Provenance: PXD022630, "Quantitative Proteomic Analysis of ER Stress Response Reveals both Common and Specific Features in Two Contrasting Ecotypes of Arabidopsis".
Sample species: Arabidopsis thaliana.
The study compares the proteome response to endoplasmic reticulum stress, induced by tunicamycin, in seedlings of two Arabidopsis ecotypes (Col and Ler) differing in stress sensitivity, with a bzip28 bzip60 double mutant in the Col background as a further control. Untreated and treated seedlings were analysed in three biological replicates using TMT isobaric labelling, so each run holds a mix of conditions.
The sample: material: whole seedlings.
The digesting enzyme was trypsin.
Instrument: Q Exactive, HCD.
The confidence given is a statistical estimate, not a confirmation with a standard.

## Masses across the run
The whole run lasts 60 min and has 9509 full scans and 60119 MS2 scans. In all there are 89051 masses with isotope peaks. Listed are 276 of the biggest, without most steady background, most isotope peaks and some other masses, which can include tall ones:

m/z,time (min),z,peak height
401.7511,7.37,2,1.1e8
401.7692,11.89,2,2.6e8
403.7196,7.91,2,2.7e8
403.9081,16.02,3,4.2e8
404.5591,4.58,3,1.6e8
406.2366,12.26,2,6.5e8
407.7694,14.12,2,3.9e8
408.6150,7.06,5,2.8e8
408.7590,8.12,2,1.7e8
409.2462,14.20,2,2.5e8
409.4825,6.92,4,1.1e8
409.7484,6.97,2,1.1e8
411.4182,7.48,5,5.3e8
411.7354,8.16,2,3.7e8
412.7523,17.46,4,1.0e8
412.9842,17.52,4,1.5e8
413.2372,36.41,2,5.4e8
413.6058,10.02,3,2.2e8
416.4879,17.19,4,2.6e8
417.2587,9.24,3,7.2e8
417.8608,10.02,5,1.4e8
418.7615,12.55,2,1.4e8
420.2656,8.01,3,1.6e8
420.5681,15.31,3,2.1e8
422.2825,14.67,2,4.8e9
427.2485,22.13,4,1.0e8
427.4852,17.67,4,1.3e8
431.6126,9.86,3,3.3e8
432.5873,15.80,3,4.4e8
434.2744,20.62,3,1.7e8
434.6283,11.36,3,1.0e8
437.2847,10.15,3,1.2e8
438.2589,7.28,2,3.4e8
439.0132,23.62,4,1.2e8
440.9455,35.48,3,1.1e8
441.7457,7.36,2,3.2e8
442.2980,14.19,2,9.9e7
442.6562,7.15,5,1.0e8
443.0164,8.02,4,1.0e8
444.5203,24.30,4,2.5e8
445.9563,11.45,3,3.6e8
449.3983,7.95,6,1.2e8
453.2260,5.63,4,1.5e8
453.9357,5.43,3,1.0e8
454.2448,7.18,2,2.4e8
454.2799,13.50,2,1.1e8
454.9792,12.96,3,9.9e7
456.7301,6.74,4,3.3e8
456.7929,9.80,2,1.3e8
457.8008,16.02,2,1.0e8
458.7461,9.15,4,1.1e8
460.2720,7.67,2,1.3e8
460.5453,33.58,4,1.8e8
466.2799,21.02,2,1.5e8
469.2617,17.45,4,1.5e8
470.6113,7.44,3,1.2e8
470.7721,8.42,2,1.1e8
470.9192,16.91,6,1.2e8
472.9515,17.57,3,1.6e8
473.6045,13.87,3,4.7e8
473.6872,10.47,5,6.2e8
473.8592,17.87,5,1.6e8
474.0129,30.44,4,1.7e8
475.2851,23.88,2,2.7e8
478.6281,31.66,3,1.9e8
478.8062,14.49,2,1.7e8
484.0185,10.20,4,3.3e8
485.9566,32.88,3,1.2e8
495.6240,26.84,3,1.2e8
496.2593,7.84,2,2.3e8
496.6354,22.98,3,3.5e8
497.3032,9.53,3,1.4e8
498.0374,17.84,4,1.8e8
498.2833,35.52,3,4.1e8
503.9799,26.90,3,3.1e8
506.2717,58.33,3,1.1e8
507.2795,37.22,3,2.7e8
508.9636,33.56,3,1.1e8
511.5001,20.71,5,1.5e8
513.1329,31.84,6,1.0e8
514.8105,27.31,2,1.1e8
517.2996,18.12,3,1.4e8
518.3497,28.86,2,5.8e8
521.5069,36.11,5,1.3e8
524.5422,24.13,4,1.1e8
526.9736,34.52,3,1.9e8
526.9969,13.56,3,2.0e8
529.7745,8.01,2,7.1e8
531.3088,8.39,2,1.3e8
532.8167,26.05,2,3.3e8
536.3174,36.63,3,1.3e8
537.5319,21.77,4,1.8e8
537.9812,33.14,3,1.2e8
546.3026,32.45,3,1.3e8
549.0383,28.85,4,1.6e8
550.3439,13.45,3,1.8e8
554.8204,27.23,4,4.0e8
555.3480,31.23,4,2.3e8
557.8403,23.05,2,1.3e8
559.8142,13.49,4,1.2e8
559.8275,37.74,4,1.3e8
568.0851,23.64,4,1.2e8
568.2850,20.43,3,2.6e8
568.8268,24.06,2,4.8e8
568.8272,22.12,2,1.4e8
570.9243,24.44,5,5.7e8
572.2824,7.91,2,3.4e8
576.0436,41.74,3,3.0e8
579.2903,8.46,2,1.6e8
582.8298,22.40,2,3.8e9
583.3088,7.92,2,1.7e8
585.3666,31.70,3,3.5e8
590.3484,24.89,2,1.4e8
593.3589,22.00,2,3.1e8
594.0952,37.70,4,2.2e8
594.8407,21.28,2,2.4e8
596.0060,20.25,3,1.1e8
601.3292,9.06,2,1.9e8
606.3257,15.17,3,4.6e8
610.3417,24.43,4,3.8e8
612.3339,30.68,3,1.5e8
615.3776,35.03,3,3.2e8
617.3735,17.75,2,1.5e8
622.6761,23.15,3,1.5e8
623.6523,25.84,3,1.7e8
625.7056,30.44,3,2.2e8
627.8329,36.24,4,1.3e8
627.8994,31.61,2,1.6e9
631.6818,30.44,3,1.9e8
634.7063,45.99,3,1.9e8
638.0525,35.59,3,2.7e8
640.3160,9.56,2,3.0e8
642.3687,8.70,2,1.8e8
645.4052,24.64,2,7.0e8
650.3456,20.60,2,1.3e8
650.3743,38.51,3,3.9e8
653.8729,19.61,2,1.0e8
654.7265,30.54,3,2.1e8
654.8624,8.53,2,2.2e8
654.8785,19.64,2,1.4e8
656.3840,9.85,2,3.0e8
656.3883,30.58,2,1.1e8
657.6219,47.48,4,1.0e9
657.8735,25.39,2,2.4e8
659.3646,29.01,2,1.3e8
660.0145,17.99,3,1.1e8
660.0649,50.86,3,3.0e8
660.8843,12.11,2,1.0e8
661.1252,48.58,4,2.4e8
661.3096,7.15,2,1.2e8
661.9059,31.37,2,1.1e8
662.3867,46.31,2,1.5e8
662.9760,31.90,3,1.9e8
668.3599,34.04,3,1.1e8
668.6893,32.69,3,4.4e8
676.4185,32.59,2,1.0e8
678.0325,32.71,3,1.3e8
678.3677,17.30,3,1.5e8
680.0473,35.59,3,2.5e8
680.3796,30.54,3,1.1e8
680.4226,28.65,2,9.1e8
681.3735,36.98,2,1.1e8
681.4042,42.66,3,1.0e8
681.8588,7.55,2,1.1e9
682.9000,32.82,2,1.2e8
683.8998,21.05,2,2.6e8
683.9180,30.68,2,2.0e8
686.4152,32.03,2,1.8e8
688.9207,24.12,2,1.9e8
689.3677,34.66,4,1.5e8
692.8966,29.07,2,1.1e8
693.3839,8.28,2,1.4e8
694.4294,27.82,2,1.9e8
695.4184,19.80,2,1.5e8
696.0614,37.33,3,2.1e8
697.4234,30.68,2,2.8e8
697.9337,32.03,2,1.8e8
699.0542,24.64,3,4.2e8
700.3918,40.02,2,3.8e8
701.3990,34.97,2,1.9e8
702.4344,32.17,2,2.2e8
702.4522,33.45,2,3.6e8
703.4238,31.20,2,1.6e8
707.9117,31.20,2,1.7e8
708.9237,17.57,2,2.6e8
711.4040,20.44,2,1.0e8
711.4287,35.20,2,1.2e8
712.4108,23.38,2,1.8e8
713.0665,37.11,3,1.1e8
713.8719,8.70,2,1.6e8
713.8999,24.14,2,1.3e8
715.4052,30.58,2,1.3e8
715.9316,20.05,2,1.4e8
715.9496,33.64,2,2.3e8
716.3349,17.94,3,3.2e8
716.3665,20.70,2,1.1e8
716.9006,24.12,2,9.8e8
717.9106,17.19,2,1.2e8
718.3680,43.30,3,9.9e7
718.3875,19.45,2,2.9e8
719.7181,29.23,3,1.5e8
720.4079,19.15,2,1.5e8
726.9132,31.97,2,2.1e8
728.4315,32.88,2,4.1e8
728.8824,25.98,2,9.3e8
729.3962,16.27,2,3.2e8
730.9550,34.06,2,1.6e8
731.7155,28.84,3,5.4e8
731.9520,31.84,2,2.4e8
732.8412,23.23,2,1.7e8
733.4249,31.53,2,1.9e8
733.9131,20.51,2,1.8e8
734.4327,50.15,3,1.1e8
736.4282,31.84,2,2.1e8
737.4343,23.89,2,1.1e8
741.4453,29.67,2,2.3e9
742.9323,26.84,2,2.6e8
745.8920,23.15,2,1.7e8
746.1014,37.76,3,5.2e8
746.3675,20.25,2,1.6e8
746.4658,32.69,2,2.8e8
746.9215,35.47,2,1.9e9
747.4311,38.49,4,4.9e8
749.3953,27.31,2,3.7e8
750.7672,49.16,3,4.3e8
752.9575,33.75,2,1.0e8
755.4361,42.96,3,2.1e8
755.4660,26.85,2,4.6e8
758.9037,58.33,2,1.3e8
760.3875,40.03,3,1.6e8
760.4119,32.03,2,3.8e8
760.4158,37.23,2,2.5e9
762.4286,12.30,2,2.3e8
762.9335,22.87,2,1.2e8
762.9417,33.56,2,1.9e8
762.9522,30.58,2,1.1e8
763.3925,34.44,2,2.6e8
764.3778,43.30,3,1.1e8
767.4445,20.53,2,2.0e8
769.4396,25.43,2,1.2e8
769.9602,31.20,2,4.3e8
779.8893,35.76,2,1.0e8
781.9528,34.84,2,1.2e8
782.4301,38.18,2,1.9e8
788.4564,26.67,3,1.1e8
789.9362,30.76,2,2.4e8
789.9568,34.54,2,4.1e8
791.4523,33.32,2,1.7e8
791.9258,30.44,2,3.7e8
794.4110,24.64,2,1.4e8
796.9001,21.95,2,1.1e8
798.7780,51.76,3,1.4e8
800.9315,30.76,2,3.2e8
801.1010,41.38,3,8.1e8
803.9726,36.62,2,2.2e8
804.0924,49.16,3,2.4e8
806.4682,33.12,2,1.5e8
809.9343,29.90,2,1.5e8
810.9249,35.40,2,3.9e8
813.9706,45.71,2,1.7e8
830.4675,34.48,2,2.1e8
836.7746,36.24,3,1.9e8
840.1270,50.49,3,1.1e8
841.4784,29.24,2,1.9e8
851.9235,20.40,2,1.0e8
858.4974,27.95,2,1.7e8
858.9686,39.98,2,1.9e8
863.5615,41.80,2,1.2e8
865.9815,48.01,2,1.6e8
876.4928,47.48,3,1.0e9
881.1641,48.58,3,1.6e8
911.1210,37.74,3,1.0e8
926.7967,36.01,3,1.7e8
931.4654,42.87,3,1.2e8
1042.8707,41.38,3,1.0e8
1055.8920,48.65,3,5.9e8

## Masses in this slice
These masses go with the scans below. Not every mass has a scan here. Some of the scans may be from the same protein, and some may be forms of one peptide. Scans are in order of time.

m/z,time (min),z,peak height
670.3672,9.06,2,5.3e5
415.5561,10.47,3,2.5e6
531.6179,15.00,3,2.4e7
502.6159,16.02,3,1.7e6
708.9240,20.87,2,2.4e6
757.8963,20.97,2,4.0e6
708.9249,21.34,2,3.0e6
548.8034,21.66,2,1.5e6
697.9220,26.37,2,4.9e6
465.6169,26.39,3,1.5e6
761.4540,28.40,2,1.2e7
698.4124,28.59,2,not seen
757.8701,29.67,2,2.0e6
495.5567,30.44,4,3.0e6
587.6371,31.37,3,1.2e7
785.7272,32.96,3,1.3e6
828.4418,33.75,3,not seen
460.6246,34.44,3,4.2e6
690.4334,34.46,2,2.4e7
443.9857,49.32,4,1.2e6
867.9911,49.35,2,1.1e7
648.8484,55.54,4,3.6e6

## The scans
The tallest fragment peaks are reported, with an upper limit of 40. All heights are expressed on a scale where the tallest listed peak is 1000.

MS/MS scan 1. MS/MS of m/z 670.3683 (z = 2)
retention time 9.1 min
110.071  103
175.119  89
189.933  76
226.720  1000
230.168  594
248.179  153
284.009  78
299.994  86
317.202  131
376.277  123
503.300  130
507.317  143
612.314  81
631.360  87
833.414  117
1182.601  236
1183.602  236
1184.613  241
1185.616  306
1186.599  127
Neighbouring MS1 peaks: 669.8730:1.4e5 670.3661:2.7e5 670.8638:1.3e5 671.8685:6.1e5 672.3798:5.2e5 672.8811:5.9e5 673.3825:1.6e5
Candidate peptides: unidentified

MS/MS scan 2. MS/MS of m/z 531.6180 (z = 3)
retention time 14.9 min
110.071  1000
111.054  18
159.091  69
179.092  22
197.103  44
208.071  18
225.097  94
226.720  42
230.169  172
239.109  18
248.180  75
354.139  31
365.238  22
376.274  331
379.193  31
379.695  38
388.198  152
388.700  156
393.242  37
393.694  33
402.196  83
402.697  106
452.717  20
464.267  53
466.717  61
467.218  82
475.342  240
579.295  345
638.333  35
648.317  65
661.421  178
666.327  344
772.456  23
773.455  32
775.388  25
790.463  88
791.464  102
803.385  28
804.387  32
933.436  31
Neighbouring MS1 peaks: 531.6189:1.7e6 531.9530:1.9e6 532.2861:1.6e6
Candidate peptides:
1. (+229.16)-YADSHEWVK(+229.16) (99%)
From: Glycine cleavage system H protein 2, mitochondrial (GDH2, O82179)
Peak assignments: immonium H (110.071) | b3 (579.295) | b4 (666.327) | y1 (376.274) | y2 (475.342) | y3 (661.421) | tag ion (230.169) | internal SH (225.097) | y4 (790.463) | b5++ (402.196) | immonium W (159.091) | b4-H2O (648.317) | b6++ (466.717) | b2 (464.267) | internal SH-CO (197.103) | a4 (638.333) | internal SHE (354.139) | b5 (803.385) | a5 (775.388) | y4-H2O (772.456) | a1 (365.238)

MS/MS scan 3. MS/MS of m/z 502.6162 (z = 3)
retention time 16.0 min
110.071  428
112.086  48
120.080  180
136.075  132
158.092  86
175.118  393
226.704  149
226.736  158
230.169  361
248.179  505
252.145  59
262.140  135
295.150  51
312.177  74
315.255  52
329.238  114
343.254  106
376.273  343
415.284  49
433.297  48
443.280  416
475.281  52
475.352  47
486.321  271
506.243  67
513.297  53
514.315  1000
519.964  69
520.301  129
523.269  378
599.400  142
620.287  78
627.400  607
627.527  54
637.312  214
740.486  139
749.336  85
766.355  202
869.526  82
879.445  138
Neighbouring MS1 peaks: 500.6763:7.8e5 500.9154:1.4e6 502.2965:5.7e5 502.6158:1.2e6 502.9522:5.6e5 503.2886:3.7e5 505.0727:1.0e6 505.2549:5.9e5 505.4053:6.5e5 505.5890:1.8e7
Candidate peptides:
1. (+229.16)-VNALLENPNHR (99%)
From: Proteinaceous RNase P 3 (PRORP3, F4JKB6)
Peak assignments: b3 (514.315) | b4 (627.400) | immonium H (110.071) | b2 (443.280) | y1 (175.118) | y4 (523.269) | tag ion (230.169) | a3 (486.321) | y5 (637.312) | y6 (766.355) | a4 (599.400) | b5 (740.486) | y7 (879.445) | y4++ (262.140) | b1 (329.238) | y1-NH3 (158.092) | y6-NH3 (749.336) | b6 (869.526) | y5-NH3 (620.287) | y2 (312.177) | y4-NH3 (506.243) | y2-NH3 (295.150) | a2 (415.284) | immonium R-NH3 (112.086)

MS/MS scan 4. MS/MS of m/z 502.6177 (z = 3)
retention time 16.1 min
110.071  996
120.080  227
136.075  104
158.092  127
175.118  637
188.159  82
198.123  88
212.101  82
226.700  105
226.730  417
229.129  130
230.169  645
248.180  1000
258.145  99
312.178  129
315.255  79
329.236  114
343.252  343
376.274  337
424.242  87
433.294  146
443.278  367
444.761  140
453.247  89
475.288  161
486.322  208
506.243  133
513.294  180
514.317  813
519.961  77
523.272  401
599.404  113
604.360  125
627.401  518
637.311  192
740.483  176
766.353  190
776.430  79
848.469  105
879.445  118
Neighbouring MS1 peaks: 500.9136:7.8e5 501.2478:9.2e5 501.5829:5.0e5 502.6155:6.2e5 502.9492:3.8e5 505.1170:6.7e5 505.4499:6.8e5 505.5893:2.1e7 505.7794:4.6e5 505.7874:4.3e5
Same precursor as scan 3 and at about the same time. Recurring here: that scan's b4, b5, y1, y2, y4, y5, y6 and y7.
Candidate peptides:
1. (+229.16)-VNALLENPNHR (99%)
From: Proteinaceous RNase P 3 (PRORP3, F4JKB6)
Peak assignments: immonium H (110.071) | b3 (514.317) | tag ion (230.169) | y1 (175.118) | b4 (627.401) | y4 (523.272) | b2 (443.278) | a3 (486.322) | y5 (637.311) | y6 (766.353) | b5 (740.483) | y4-NH3 (506.243) | y2 (312.178) | y1-NH3 (158.092) | y7 (879.445) | b1 (329.236) | a4 (599.404) | internal NP (212.101)

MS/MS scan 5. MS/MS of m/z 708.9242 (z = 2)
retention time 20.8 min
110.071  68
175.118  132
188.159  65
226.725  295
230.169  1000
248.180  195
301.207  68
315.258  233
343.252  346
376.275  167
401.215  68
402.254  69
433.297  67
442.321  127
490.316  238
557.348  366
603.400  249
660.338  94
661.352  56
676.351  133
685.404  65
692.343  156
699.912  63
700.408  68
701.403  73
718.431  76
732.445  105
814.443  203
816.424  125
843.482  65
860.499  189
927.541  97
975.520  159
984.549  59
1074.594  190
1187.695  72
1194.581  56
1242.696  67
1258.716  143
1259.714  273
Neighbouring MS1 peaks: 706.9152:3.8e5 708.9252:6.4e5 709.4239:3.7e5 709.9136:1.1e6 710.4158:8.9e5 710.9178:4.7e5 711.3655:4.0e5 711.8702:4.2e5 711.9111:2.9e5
Candidate peptides:
1. (+229.16)-IVN(+0.98)QELGGK(+229.16) (99%)
From: Lactoylglutathione lyase GLX1 (GLX1, O65398)
Peak assignments: tag ion (230.169) | b3 (557.348) | b1 (343.252) | y4 (603.400) | y3 (490.316) | a1 (315.258) | b5 (814.443) | y8 (1074.594) | y6 (860.499) | y1 (376.275) | y7 (975.520) | b2 (442.321) | y5 (732.445) | b6 (927.541) | prec-NH3++ (700.408) | y2 (433.297) | b4 (685.404) | y6-NH3 (843.482) | prec-H2O++ (699.912) | b7 (984.549)

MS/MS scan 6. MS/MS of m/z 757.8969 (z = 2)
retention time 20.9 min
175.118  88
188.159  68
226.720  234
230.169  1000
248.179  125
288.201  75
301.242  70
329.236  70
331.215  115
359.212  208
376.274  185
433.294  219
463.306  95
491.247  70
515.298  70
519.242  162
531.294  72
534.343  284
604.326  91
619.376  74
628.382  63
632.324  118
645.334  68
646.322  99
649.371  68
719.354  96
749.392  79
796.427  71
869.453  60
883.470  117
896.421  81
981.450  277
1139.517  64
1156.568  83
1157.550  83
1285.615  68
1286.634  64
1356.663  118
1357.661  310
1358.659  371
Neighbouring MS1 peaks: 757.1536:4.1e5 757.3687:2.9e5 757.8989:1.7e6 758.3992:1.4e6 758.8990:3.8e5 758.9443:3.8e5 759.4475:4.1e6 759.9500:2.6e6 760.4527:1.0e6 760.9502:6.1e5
Candidate peptides:
1. (+229.16)-EC(+57.02)LSFDASK(+229.16) (99%)
From: 16S rRNA processing protein RimM family (C24_LOCUS24707, A0A5S9YCN4)
Peak assignments: tag ion (230.169) | y3 (534.343) | b6 (981.450) | b1 (359.212) | y1 (376.274) | b2 (519.242) | b3 (632.324) | y6 (883.470) | a1 (331.215) | b4 (719.354) | y2 (463.306) | a3 (604.326) | a2 (491.247) | y4 (649.371) | b8 (1139.517)

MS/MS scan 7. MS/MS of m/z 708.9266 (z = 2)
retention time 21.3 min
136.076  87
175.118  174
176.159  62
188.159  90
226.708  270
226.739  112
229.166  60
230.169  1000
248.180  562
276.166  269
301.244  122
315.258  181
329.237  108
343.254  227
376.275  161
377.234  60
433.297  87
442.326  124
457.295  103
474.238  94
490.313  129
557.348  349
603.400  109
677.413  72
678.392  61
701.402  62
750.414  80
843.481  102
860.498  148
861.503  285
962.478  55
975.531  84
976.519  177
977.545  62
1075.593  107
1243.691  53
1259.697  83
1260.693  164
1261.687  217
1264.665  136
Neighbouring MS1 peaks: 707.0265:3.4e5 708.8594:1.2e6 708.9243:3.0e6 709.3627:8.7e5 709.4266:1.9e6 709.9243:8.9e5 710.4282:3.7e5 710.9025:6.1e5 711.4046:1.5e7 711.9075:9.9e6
Same precursor as scan 5 and at about the same time. Shared peaks include that scan's b2, b3, y1, y2, y3, y4, y6 and y7.
Candidate peptides:
1. (+229.16)-IVN(+0.98)QELGGK(+229.16) (99%)
From: Lactoylglutathione lyase GLX1 (GLX1, O65398)
Peak assignments: tag ion (230.169) | b3 (557.348) | b1 (343.254) | a1 (315.258) | y1 (376.275) | y6 (860.498) | y3 (490.313) | b2 (442.326) | y4 (603.400) | y6-NH3 (843.481) | y2 (433.297) | y7 (975.531)

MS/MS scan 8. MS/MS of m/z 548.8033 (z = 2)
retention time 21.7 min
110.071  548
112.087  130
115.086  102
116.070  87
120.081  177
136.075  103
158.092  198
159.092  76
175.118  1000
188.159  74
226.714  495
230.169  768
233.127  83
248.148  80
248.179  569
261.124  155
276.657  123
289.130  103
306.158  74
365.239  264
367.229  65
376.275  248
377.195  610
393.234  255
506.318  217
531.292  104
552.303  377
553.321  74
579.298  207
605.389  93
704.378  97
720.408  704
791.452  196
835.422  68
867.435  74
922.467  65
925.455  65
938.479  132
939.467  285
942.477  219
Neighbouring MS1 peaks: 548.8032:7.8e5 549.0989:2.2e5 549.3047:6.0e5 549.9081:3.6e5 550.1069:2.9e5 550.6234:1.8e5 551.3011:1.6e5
Candidate peptides:
1. (+229.16)-YLVDAMR (95%)
From: tRNAse Z TRZ4, mitochondrial (TRZ4, F4J1H7)
Peak assignments: y1 (175.118) | tag ion (230.169) | b4 (720.408) | y3 (377.195) | a1 (365.239) | b1 (393.234) | b2 (506.318) | y1-NH3 (158.092) | b5 (791.452) | immonium R-NH3 (112.087) | immonium Y (136.075) | y2-NH3 (289.130) | y6 (704.378) | b3 (605.389) | y2 (306.158) | b6 (922.467)

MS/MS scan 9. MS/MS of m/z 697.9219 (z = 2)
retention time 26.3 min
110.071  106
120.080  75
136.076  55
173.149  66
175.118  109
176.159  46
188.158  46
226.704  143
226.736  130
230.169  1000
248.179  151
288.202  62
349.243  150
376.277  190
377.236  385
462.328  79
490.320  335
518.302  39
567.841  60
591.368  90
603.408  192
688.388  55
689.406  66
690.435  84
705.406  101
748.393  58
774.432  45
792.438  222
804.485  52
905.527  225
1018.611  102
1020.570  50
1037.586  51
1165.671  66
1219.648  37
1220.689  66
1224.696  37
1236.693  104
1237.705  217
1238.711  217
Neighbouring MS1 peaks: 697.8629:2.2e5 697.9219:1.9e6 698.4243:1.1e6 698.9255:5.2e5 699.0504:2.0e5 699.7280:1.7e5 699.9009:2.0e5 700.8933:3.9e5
Candidate peptides:
1. (+229.16)-FILSNTNK(+229.16) (99%)
From: DEAD-box ATP-dependent RNA helicase 5 (RH5, Q9C551)
Peak assignments: tag ion (230.169) | b1 (377.236) | b2 (490.320) | b6 (905.527) | y5 (792.438) | b3 (603.408) | y1 (376.277) | a1 (349.243) | y7 (1018.611) | y4 (705.406) | y3 (591.368) | b4 (690.435) | a2 (462.328) | immonium F (120.080) | prec-NH3++ (689.406) | y4-NH3 (688.388) | b5 (804.485) | y5-H2O (774.432)

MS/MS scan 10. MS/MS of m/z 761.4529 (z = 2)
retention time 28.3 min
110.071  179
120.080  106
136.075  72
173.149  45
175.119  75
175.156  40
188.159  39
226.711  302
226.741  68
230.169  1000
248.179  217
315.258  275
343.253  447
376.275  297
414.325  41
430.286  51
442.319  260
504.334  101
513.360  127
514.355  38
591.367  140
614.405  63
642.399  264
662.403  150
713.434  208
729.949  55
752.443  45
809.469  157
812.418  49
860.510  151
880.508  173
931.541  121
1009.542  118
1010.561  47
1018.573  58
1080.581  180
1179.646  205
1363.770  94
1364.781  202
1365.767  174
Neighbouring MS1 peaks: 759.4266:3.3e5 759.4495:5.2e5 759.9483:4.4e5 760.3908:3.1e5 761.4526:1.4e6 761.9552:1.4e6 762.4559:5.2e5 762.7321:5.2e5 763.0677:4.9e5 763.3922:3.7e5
Candidate peptides:
1. (+229.16)-IVAEAFASQK(+229.16) (99%)
From: Adenylyl cyclase-associated protein (AT9943_LOCUS17501, A0A7G2F4Q9)
Peak assignments: tag ion (230.169) | b1 (343.253) | y1 (376.275) | a1 (315.258) | b4 (642.399) | b2 (442.319) | b5 (713.434) | y9 (1179.646) | y8 (1080.581) | y6 (880.508) | y5 (809.469) | b6 (860.510) | y4 (662.403) | y3 (591.367) | b3 (513.360) | b7 (931.541) | y7 (1009.542) | immonium F (120.080) | y2 (504.334) | a4 (614.405) | b8 (1018.573) | y7 M+1 (1010.561) | prec-H2O++ (752.443) | a2 (414.325) | b3 M+1 (514.355)

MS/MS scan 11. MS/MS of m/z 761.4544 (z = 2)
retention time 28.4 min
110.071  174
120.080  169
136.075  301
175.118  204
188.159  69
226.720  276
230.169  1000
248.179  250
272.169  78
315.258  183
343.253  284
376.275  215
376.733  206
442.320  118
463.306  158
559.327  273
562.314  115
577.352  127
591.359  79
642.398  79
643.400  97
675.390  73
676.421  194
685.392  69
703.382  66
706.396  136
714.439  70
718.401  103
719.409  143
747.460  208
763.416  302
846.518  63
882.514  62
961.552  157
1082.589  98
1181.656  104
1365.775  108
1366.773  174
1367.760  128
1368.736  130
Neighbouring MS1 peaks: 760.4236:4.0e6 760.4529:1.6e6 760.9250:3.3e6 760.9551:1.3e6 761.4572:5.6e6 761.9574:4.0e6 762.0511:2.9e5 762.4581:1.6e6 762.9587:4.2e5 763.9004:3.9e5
The same precursor as scan 10 and at about the same time. Shared peaks include that scan's b1, b2, b4, y1 and y3.
Candidate peptides:
1. (+229.16)-IVAEAFASQK(+229.16) (95%)
From: Adenylyl cyclase-associated protein (AT9943_LOCUS17501, A0A7G2F4Q9)
Peak assignments: tag ion (230.169) | b1 (343.253) | y1 (376.275) | a1 (315.258) | immonium F (120.080) | b2 (442.320) | y3 (591.359) | b4 (642.398)

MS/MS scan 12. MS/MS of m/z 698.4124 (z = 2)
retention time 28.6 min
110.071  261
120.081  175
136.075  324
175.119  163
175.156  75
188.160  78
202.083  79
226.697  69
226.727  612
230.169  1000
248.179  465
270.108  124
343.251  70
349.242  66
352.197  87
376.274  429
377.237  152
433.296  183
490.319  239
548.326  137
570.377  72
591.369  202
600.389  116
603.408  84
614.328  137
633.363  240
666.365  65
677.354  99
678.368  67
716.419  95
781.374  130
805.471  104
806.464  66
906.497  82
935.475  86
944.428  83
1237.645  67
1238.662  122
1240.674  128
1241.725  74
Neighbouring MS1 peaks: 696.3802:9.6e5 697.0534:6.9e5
Relative to scan 9, this peptide measures about 0.98 Da heavier. Recurring here: that scan's b1, b2, b3, y1 and y3. Shifted by that mass: that scan's b5 to 805.471, b6 to 906.497.
Candidate peptides:
1. (+229.16)-FILSN(+0.98)TNK(+229.16) (60%)
2. (+229.16)-FLSIDSQK(+229.16) (35%)
More than one peptide fits the precursor and some of the fragments.
From: DEAD-box ATP-dependent RNA helicase 5 (RH5, Q9C551), if the peptide is right
Peak assignments, assuming the first: tag ion (230.169) | y1 (376.274) | b2 (490.319) | y3 (591.369) | immonium F (120.081) | b1 (377.237) | b5 (805.471) | b3 (603.408) | b6 (906.497) | b5 M+1 (806.464) | a1 (349.242)

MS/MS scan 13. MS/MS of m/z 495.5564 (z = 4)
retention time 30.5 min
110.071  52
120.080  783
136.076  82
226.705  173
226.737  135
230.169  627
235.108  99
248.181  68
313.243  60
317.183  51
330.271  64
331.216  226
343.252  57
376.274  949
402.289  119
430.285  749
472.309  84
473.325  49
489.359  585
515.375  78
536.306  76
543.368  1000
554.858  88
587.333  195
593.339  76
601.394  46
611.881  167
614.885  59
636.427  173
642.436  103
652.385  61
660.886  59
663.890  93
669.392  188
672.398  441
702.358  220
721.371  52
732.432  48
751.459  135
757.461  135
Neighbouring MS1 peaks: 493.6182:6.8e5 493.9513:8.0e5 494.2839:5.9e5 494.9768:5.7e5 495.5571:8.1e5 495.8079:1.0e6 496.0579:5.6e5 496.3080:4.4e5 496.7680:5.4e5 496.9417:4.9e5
Candidate peptides:
1. (+229.16)-TVLVDNK(+229.16)DFLK(+229.16) (99%)
From: Lactoylglutathione lyase GLX1 (GLX1, O65398)
Peak assignments: b3 (543.368) | y1 (376.274) | immonium F (120.080) | b2 (430.285) | tag ion (230.169) | y2 (489.359) | b8++ (672.398) | b1 (331.216) | internal DNK(+229.16)D (702.358) | internal DNK(+229.16) (587.333) | y7++ (669.392) | y3 (636.427) | y6++ (611.881) | b5 (757.461) | y4 (751.459) | a2 (402.289) | b4 (642.436) | b8-NH3++ (663.890) | y5++ (554.858) | internal NK(+229.16) (472.309) | a3 (515.375) | b7++ (614.885) | y7-NH3++ (660.886)

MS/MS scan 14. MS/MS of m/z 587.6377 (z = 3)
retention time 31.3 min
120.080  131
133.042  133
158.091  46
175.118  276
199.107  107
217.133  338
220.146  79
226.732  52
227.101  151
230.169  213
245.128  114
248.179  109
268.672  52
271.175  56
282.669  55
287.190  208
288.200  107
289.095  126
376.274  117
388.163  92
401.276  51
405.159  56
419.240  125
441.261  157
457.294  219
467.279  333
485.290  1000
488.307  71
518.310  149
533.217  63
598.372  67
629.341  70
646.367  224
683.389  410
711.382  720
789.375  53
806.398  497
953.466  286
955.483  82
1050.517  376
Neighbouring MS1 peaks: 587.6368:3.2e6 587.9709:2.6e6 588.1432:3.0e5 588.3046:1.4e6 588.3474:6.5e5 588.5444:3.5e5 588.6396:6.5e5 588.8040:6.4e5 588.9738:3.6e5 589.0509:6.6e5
Candidate peptides:
1. (+229.16)-GPTPEPFC(+57.02)QVMLR (99%)
From: Lactoylglutathione lyase GLX1 (GLX1, O65398)
Peak assignments: b3 (485.290) | b5 (711.382) | y6 (806.398) | a5 (683.389) | y8 (1050.517) | internal PF-CO (217.133) | b3-H2O (467.279) | y7 (953.466) | y1 (175.118) | y5 (646.367) | a3 (457.294) | tag ion (230.169) | b1 (287.190) | internal PE (227.101) | y4 (518.310) | immonium C(cam) (133.042) | immonium F (120.080) | internal C(+57.02)Q (289.095) | y3 (419.240) | internal PF (245.128) | y2 (288.200) | internal PT (199.107) | internal C(+57.02)QV (388.163) | y5-NH3 (629.341) | internal PFC(+57.02)Q (533.217) | internal PFC(+57.02) (405.159) | y2-NH3 (271.175) | y6-NH3 (789.375) | y1-NH3 (158.091)

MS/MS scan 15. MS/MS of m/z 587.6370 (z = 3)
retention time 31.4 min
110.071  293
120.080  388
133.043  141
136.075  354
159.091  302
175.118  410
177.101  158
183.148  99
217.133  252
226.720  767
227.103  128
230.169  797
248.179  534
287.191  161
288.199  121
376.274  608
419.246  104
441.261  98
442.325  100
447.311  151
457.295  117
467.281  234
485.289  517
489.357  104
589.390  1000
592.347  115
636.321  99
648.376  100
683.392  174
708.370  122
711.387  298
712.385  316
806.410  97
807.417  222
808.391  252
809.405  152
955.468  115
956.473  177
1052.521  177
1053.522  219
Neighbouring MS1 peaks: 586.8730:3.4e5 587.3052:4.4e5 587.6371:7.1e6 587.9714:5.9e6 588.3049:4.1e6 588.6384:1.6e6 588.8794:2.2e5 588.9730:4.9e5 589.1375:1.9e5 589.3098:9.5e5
Same precursor as scan 14 and at about the same time. Recurring here: scan 14's b1, b3, b5, y1, y2, y3 and y6.
Candidate peptides:
1. (+229.16)-GPTPEPFC(+57.02)QVMLR (99%)
From: Lactoylglutathione lyase GLX1 (GLX1, O65398)
Peak assignments: tag ion (230.169) | b3 (485.289) | y1 (175.118) | immonium F (120.080) | b5 (711.387) | b3-H2O (467.281) | a5 (683.392) | b1 (287.191) | immonium C(cam) (133.043) | y2 (288.199) | a3 (457.295) | y3 (419.246) | y6 (806.410)

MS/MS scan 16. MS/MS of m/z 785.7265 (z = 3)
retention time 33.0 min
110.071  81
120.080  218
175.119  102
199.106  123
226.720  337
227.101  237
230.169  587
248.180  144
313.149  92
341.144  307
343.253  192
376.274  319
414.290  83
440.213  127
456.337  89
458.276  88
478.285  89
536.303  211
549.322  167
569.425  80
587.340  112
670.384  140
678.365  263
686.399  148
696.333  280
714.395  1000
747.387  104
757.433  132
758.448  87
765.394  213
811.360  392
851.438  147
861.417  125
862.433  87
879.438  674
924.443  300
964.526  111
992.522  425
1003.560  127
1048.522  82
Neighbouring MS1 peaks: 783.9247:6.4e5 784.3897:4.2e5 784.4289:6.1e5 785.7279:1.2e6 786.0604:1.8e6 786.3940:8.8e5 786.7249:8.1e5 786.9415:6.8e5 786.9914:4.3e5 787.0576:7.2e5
Candidate peptides:
1. (+229.16)-TFAESNLPENVLDC(+57.02)C(+57.02)K(+229.16) (99%)
From: DEAD-box ATP-dependent RNA helicase 5 (RH5, Q9C551)
Peak assignments: b6 (879.438) | tag ion (230.169) | b7 (992.522) | y4 (811.360) | y1 (376.274) | internal PEN (341.144) | y5 (924.443) | y3 (696.333) | b4 (678.365) | internal PE (227.101) | immonium F (120.080) | b5 (765.394) | y2 (536.303) | b3 (549.322) | a6 (851.438) | internal PENV (440.213) | internal PE-CO (199.106) | a7 (964.526) | b5-H2O (747.387) | b2 (478.285)

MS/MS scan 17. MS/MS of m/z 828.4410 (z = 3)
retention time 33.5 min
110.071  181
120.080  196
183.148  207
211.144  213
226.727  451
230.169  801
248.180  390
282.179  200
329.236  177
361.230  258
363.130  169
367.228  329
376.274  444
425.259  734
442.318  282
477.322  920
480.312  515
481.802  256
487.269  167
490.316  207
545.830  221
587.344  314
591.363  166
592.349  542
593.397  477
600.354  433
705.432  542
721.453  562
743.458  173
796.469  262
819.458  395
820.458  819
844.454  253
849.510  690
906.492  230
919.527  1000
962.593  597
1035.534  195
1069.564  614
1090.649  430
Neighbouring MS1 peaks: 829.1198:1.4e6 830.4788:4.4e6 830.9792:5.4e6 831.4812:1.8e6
Candidate peptides: unidentified

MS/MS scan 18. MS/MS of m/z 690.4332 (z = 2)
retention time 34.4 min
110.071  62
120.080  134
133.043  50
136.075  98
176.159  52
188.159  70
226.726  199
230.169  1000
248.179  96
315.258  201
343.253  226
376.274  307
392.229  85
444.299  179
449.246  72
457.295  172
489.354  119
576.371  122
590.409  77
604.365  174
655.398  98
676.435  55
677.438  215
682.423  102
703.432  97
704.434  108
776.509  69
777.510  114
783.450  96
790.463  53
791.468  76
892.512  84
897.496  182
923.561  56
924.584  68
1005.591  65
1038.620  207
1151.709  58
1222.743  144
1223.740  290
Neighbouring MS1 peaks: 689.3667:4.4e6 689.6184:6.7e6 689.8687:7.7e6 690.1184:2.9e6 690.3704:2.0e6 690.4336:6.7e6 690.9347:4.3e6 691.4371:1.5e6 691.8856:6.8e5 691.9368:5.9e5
Candidate peptides:
1. (+229.16)-INFVSTLK(+229.16) (99%)
From: NADH dehydrogenase [ubiquinone] iron-sulfur protein 4, mitochondrial (FRO1, Q9FJW4)
Peak assignments: tag ion (230.169) | y1 (376.274) | b1 (343.253) | y4 (677.438) | a1 (315.258) | b3 (604.365) | b2 (457.295) | immonium F (120.080) | a3 (576.371) | y2 (489.354) | b4 (703.432) | y3 (590.409) | y5 (776.509) | b5 (790.463)

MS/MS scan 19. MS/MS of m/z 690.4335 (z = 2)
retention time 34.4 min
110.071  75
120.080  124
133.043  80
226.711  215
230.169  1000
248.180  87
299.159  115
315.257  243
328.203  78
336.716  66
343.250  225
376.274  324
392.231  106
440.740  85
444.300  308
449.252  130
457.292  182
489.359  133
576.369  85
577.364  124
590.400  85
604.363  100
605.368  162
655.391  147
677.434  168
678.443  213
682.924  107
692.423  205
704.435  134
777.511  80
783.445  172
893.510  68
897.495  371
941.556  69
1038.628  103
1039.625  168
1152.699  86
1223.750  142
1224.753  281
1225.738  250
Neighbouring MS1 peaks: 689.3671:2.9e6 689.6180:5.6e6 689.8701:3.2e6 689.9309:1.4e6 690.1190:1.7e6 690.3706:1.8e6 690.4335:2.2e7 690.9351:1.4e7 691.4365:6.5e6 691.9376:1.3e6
The same precursor as scan 18 and at about the same time. The peaks in common include that scan's b1, b2, b3, y1, y2, y3 and y4.
Candidate peptides:
1. (+229.16)-INFVSTLK(+229.16) (99%)
From: NADH dehydrogenase [ubiquinone] iron-sulfur protein 4, mitochondrial (FRO1, Q9FJW4)
Peak assignments: tag ion (230.169) | y1 (376.274) | a1 (315.257) | b1 (343.250) | b2 (457.292) | y4 (677.434) | y2 (489.359) | immonium F (120.080) | b3 (604.363) | a3 (576.369) | y3 (590.400)

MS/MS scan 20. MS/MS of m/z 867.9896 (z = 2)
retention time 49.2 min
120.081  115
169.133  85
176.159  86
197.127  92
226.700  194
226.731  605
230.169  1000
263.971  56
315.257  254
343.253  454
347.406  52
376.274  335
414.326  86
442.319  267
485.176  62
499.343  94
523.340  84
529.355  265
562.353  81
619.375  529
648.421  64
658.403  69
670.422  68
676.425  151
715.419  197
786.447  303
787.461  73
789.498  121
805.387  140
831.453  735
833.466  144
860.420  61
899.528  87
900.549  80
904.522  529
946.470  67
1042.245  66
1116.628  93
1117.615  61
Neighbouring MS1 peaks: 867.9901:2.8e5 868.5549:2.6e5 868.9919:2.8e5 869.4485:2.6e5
Candidate peptides:
1. (+229.16)-IVSFLDPDGWK(+229.16) (99%)
From: Lactoylglutathione lyase GLX1 (GLX1, O65398)
Peak assignments: tag ion (230.169) | y5 (831.453) | y3 (619.375) | b6 (904.522) | b1 (343.253) | y1 (376.274) | b2 (442.319) | b3 (529.355) | a1 (315.257) | b4 (676.425) | b5 (789.498) | immonium F (120.081) | b8 (1116.628) | a2 (414.326) | y2 (562.353) | b4-H2O (658.403) | y6 (946.470) | a4 (648.421) | b8 M+1 (1117.615)

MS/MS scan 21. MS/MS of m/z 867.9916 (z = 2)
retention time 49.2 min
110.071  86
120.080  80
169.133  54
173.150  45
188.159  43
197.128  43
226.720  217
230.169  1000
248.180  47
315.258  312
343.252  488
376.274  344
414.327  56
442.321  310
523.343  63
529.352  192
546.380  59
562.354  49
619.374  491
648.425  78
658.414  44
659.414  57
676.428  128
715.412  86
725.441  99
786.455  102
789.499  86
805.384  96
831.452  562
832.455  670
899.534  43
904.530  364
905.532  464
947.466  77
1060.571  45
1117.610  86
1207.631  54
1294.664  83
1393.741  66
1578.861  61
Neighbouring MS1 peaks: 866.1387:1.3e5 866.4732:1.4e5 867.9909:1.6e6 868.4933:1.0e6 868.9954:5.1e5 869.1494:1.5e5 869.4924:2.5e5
Same precursor as scan 20 and at about the same time. Shared peaks include scan 20's b2, b3, b5, b6, y1, y2, y3 and y5.
Candidate peptides:
1. (+229.16)-IVSFLDPDGWK(+229.16) (99%)
From: Lactoylglutathione lyase GLX1 (GLX1, O65398)
Peak assignments: tag ion (230.169) | y5 (831.452) | y3 (619.374) | b1 (343.252) | b6 (904.530) | y1 (376.274) | a1 (315.258) | b2 (442.321) | b3 (529.352) | b5 (789.499) | immonium F (120.080) | a2 (414.327) | y2 (562.354) | b4-H2O (658.414)

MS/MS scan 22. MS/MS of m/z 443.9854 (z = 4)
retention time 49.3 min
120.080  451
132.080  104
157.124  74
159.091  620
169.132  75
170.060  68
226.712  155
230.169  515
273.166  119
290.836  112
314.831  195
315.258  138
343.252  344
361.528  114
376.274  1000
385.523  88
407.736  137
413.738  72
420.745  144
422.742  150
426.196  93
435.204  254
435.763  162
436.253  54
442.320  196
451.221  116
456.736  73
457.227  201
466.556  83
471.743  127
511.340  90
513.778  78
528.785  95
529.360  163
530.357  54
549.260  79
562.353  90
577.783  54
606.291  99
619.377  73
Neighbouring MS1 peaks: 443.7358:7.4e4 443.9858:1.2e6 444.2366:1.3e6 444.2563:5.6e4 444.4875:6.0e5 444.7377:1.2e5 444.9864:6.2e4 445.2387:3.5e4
Compared with scan 21, the neutral mass is about 37.94 Da heavier. The peaks in common include that scan's b1, b2, b3, y1, y2 and y3.
Candidate peptides:
1. (+229.16)-IVSFLDPDGWK(+229.16), carrying a calcium ion in place of two protons (+37.947 Da) at an undetermined site (90%)
From: Lactoylglutathione lyase GLX1 (GLX1, O65398)
Peak assignments: y1 (376.274) | immonium W (159.091) | tag ion (230.169) | immonium F (120.080) | b1 (343.252) | b2 (442.320) | b3 (529.360) | a1 (315.258) | y2-NH3++ (273.166) | y2 (562.353) | b3-H2O (511.340) | y7++ (549.260) | y3 (619.377) | b3 M+1 (530.357)

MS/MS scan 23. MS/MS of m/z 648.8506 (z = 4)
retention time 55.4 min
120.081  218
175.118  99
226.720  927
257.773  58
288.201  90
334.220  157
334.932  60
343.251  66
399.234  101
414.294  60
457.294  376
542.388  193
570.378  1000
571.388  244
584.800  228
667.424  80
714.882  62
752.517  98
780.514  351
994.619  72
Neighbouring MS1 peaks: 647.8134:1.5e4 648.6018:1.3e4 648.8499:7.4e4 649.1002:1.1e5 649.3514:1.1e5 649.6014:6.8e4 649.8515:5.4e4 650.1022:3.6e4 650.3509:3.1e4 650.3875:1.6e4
Candidate peptides: no confident match

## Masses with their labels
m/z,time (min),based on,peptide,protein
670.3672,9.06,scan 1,not assigned,-
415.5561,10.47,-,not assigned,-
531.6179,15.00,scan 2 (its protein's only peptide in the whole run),(+229.16)-YADSHEWVK(+229.16),GDH2 (rests on one peptide)
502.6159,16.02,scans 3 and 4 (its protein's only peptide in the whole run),(+229.16)-VNALLENPNHR,PRORP3 (rests on one peptide)
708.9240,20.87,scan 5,(+229.16)-IVN(+0.98)QELGGK(+229.16),GLX1
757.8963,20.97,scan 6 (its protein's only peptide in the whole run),(+229.16)-EC(+57.02)LSFDASK(+229.16),16S rRNA processing protein RimM family (A0A5S9YCN4) (rests on one peptide)
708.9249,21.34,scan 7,(+229.16)-IVN(+0.98)QELGGK(+229.16),GLX1
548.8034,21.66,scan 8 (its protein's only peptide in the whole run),(+229.16)-YLVDAMR,TRZ4 (rests on one peptide)
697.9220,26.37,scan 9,(+229.16)-FILSNTNK(+229.16),RH5
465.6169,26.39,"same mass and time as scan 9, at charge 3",(+229.16)-FILSNTNK(+229.16),RH5
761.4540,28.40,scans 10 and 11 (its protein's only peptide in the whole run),(+229.16)-IVAEAFASQK(+229.16),Adenylyl cyclase-associated protein (A0A7G2F4Q9) (rests on one peptide)
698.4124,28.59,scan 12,(+229.16)-FILSN(+0.98)TNK(+229.16) (uncertain),"RH5, if the peptide is right"
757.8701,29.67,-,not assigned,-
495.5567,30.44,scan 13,(+229.16)-TVLVDNK(+229.16)DFLK(+229.16),GLX1
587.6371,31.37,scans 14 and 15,(+229.16)-GPTPEPFC(+57.02)QVMLR,GLX1
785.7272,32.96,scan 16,(+229.16)-TFAESNLPENVLDC(+57.02)C(+57.02)K(+229.16),RH5
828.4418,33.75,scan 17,not assigned,-
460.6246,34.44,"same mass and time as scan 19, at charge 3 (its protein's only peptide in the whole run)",(+229.16)-INFVSTLK(+229.16),FRO1 (rests on one peptide)
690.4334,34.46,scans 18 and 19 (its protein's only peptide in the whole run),(+229.16)-INFVSTLK(+229.16),FRO1 (rests on one peptide)
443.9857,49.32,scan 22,"(+229.16)-IVSFLDPDGWK(+229.16) plus a calcium ion in place of two protons (+37.947 Da), site not determined",GLX1
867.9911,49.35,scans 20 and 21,(+229.16)-IVSFLDPDGWK(+229.16),GLX1
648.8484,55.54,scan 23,not assigned,-

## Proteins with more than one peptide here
- Scans 5, 7, 13, 14, 15, 20, 21 and 22: 4 peptides of Lactoylglutathione lyase GLX1 (GLX1, O65398). These scans cover residues 142-154, 236-244 and 259-280 of its 283 residues.
- Scans 9 and 16: 2 peptides of DEAD-box ATP-dependent RNA helicase 5 (RH5, Q9C551). These scans cover residues 117-132 and 288-295 of its 537 residues. Scan 12 may belong here too.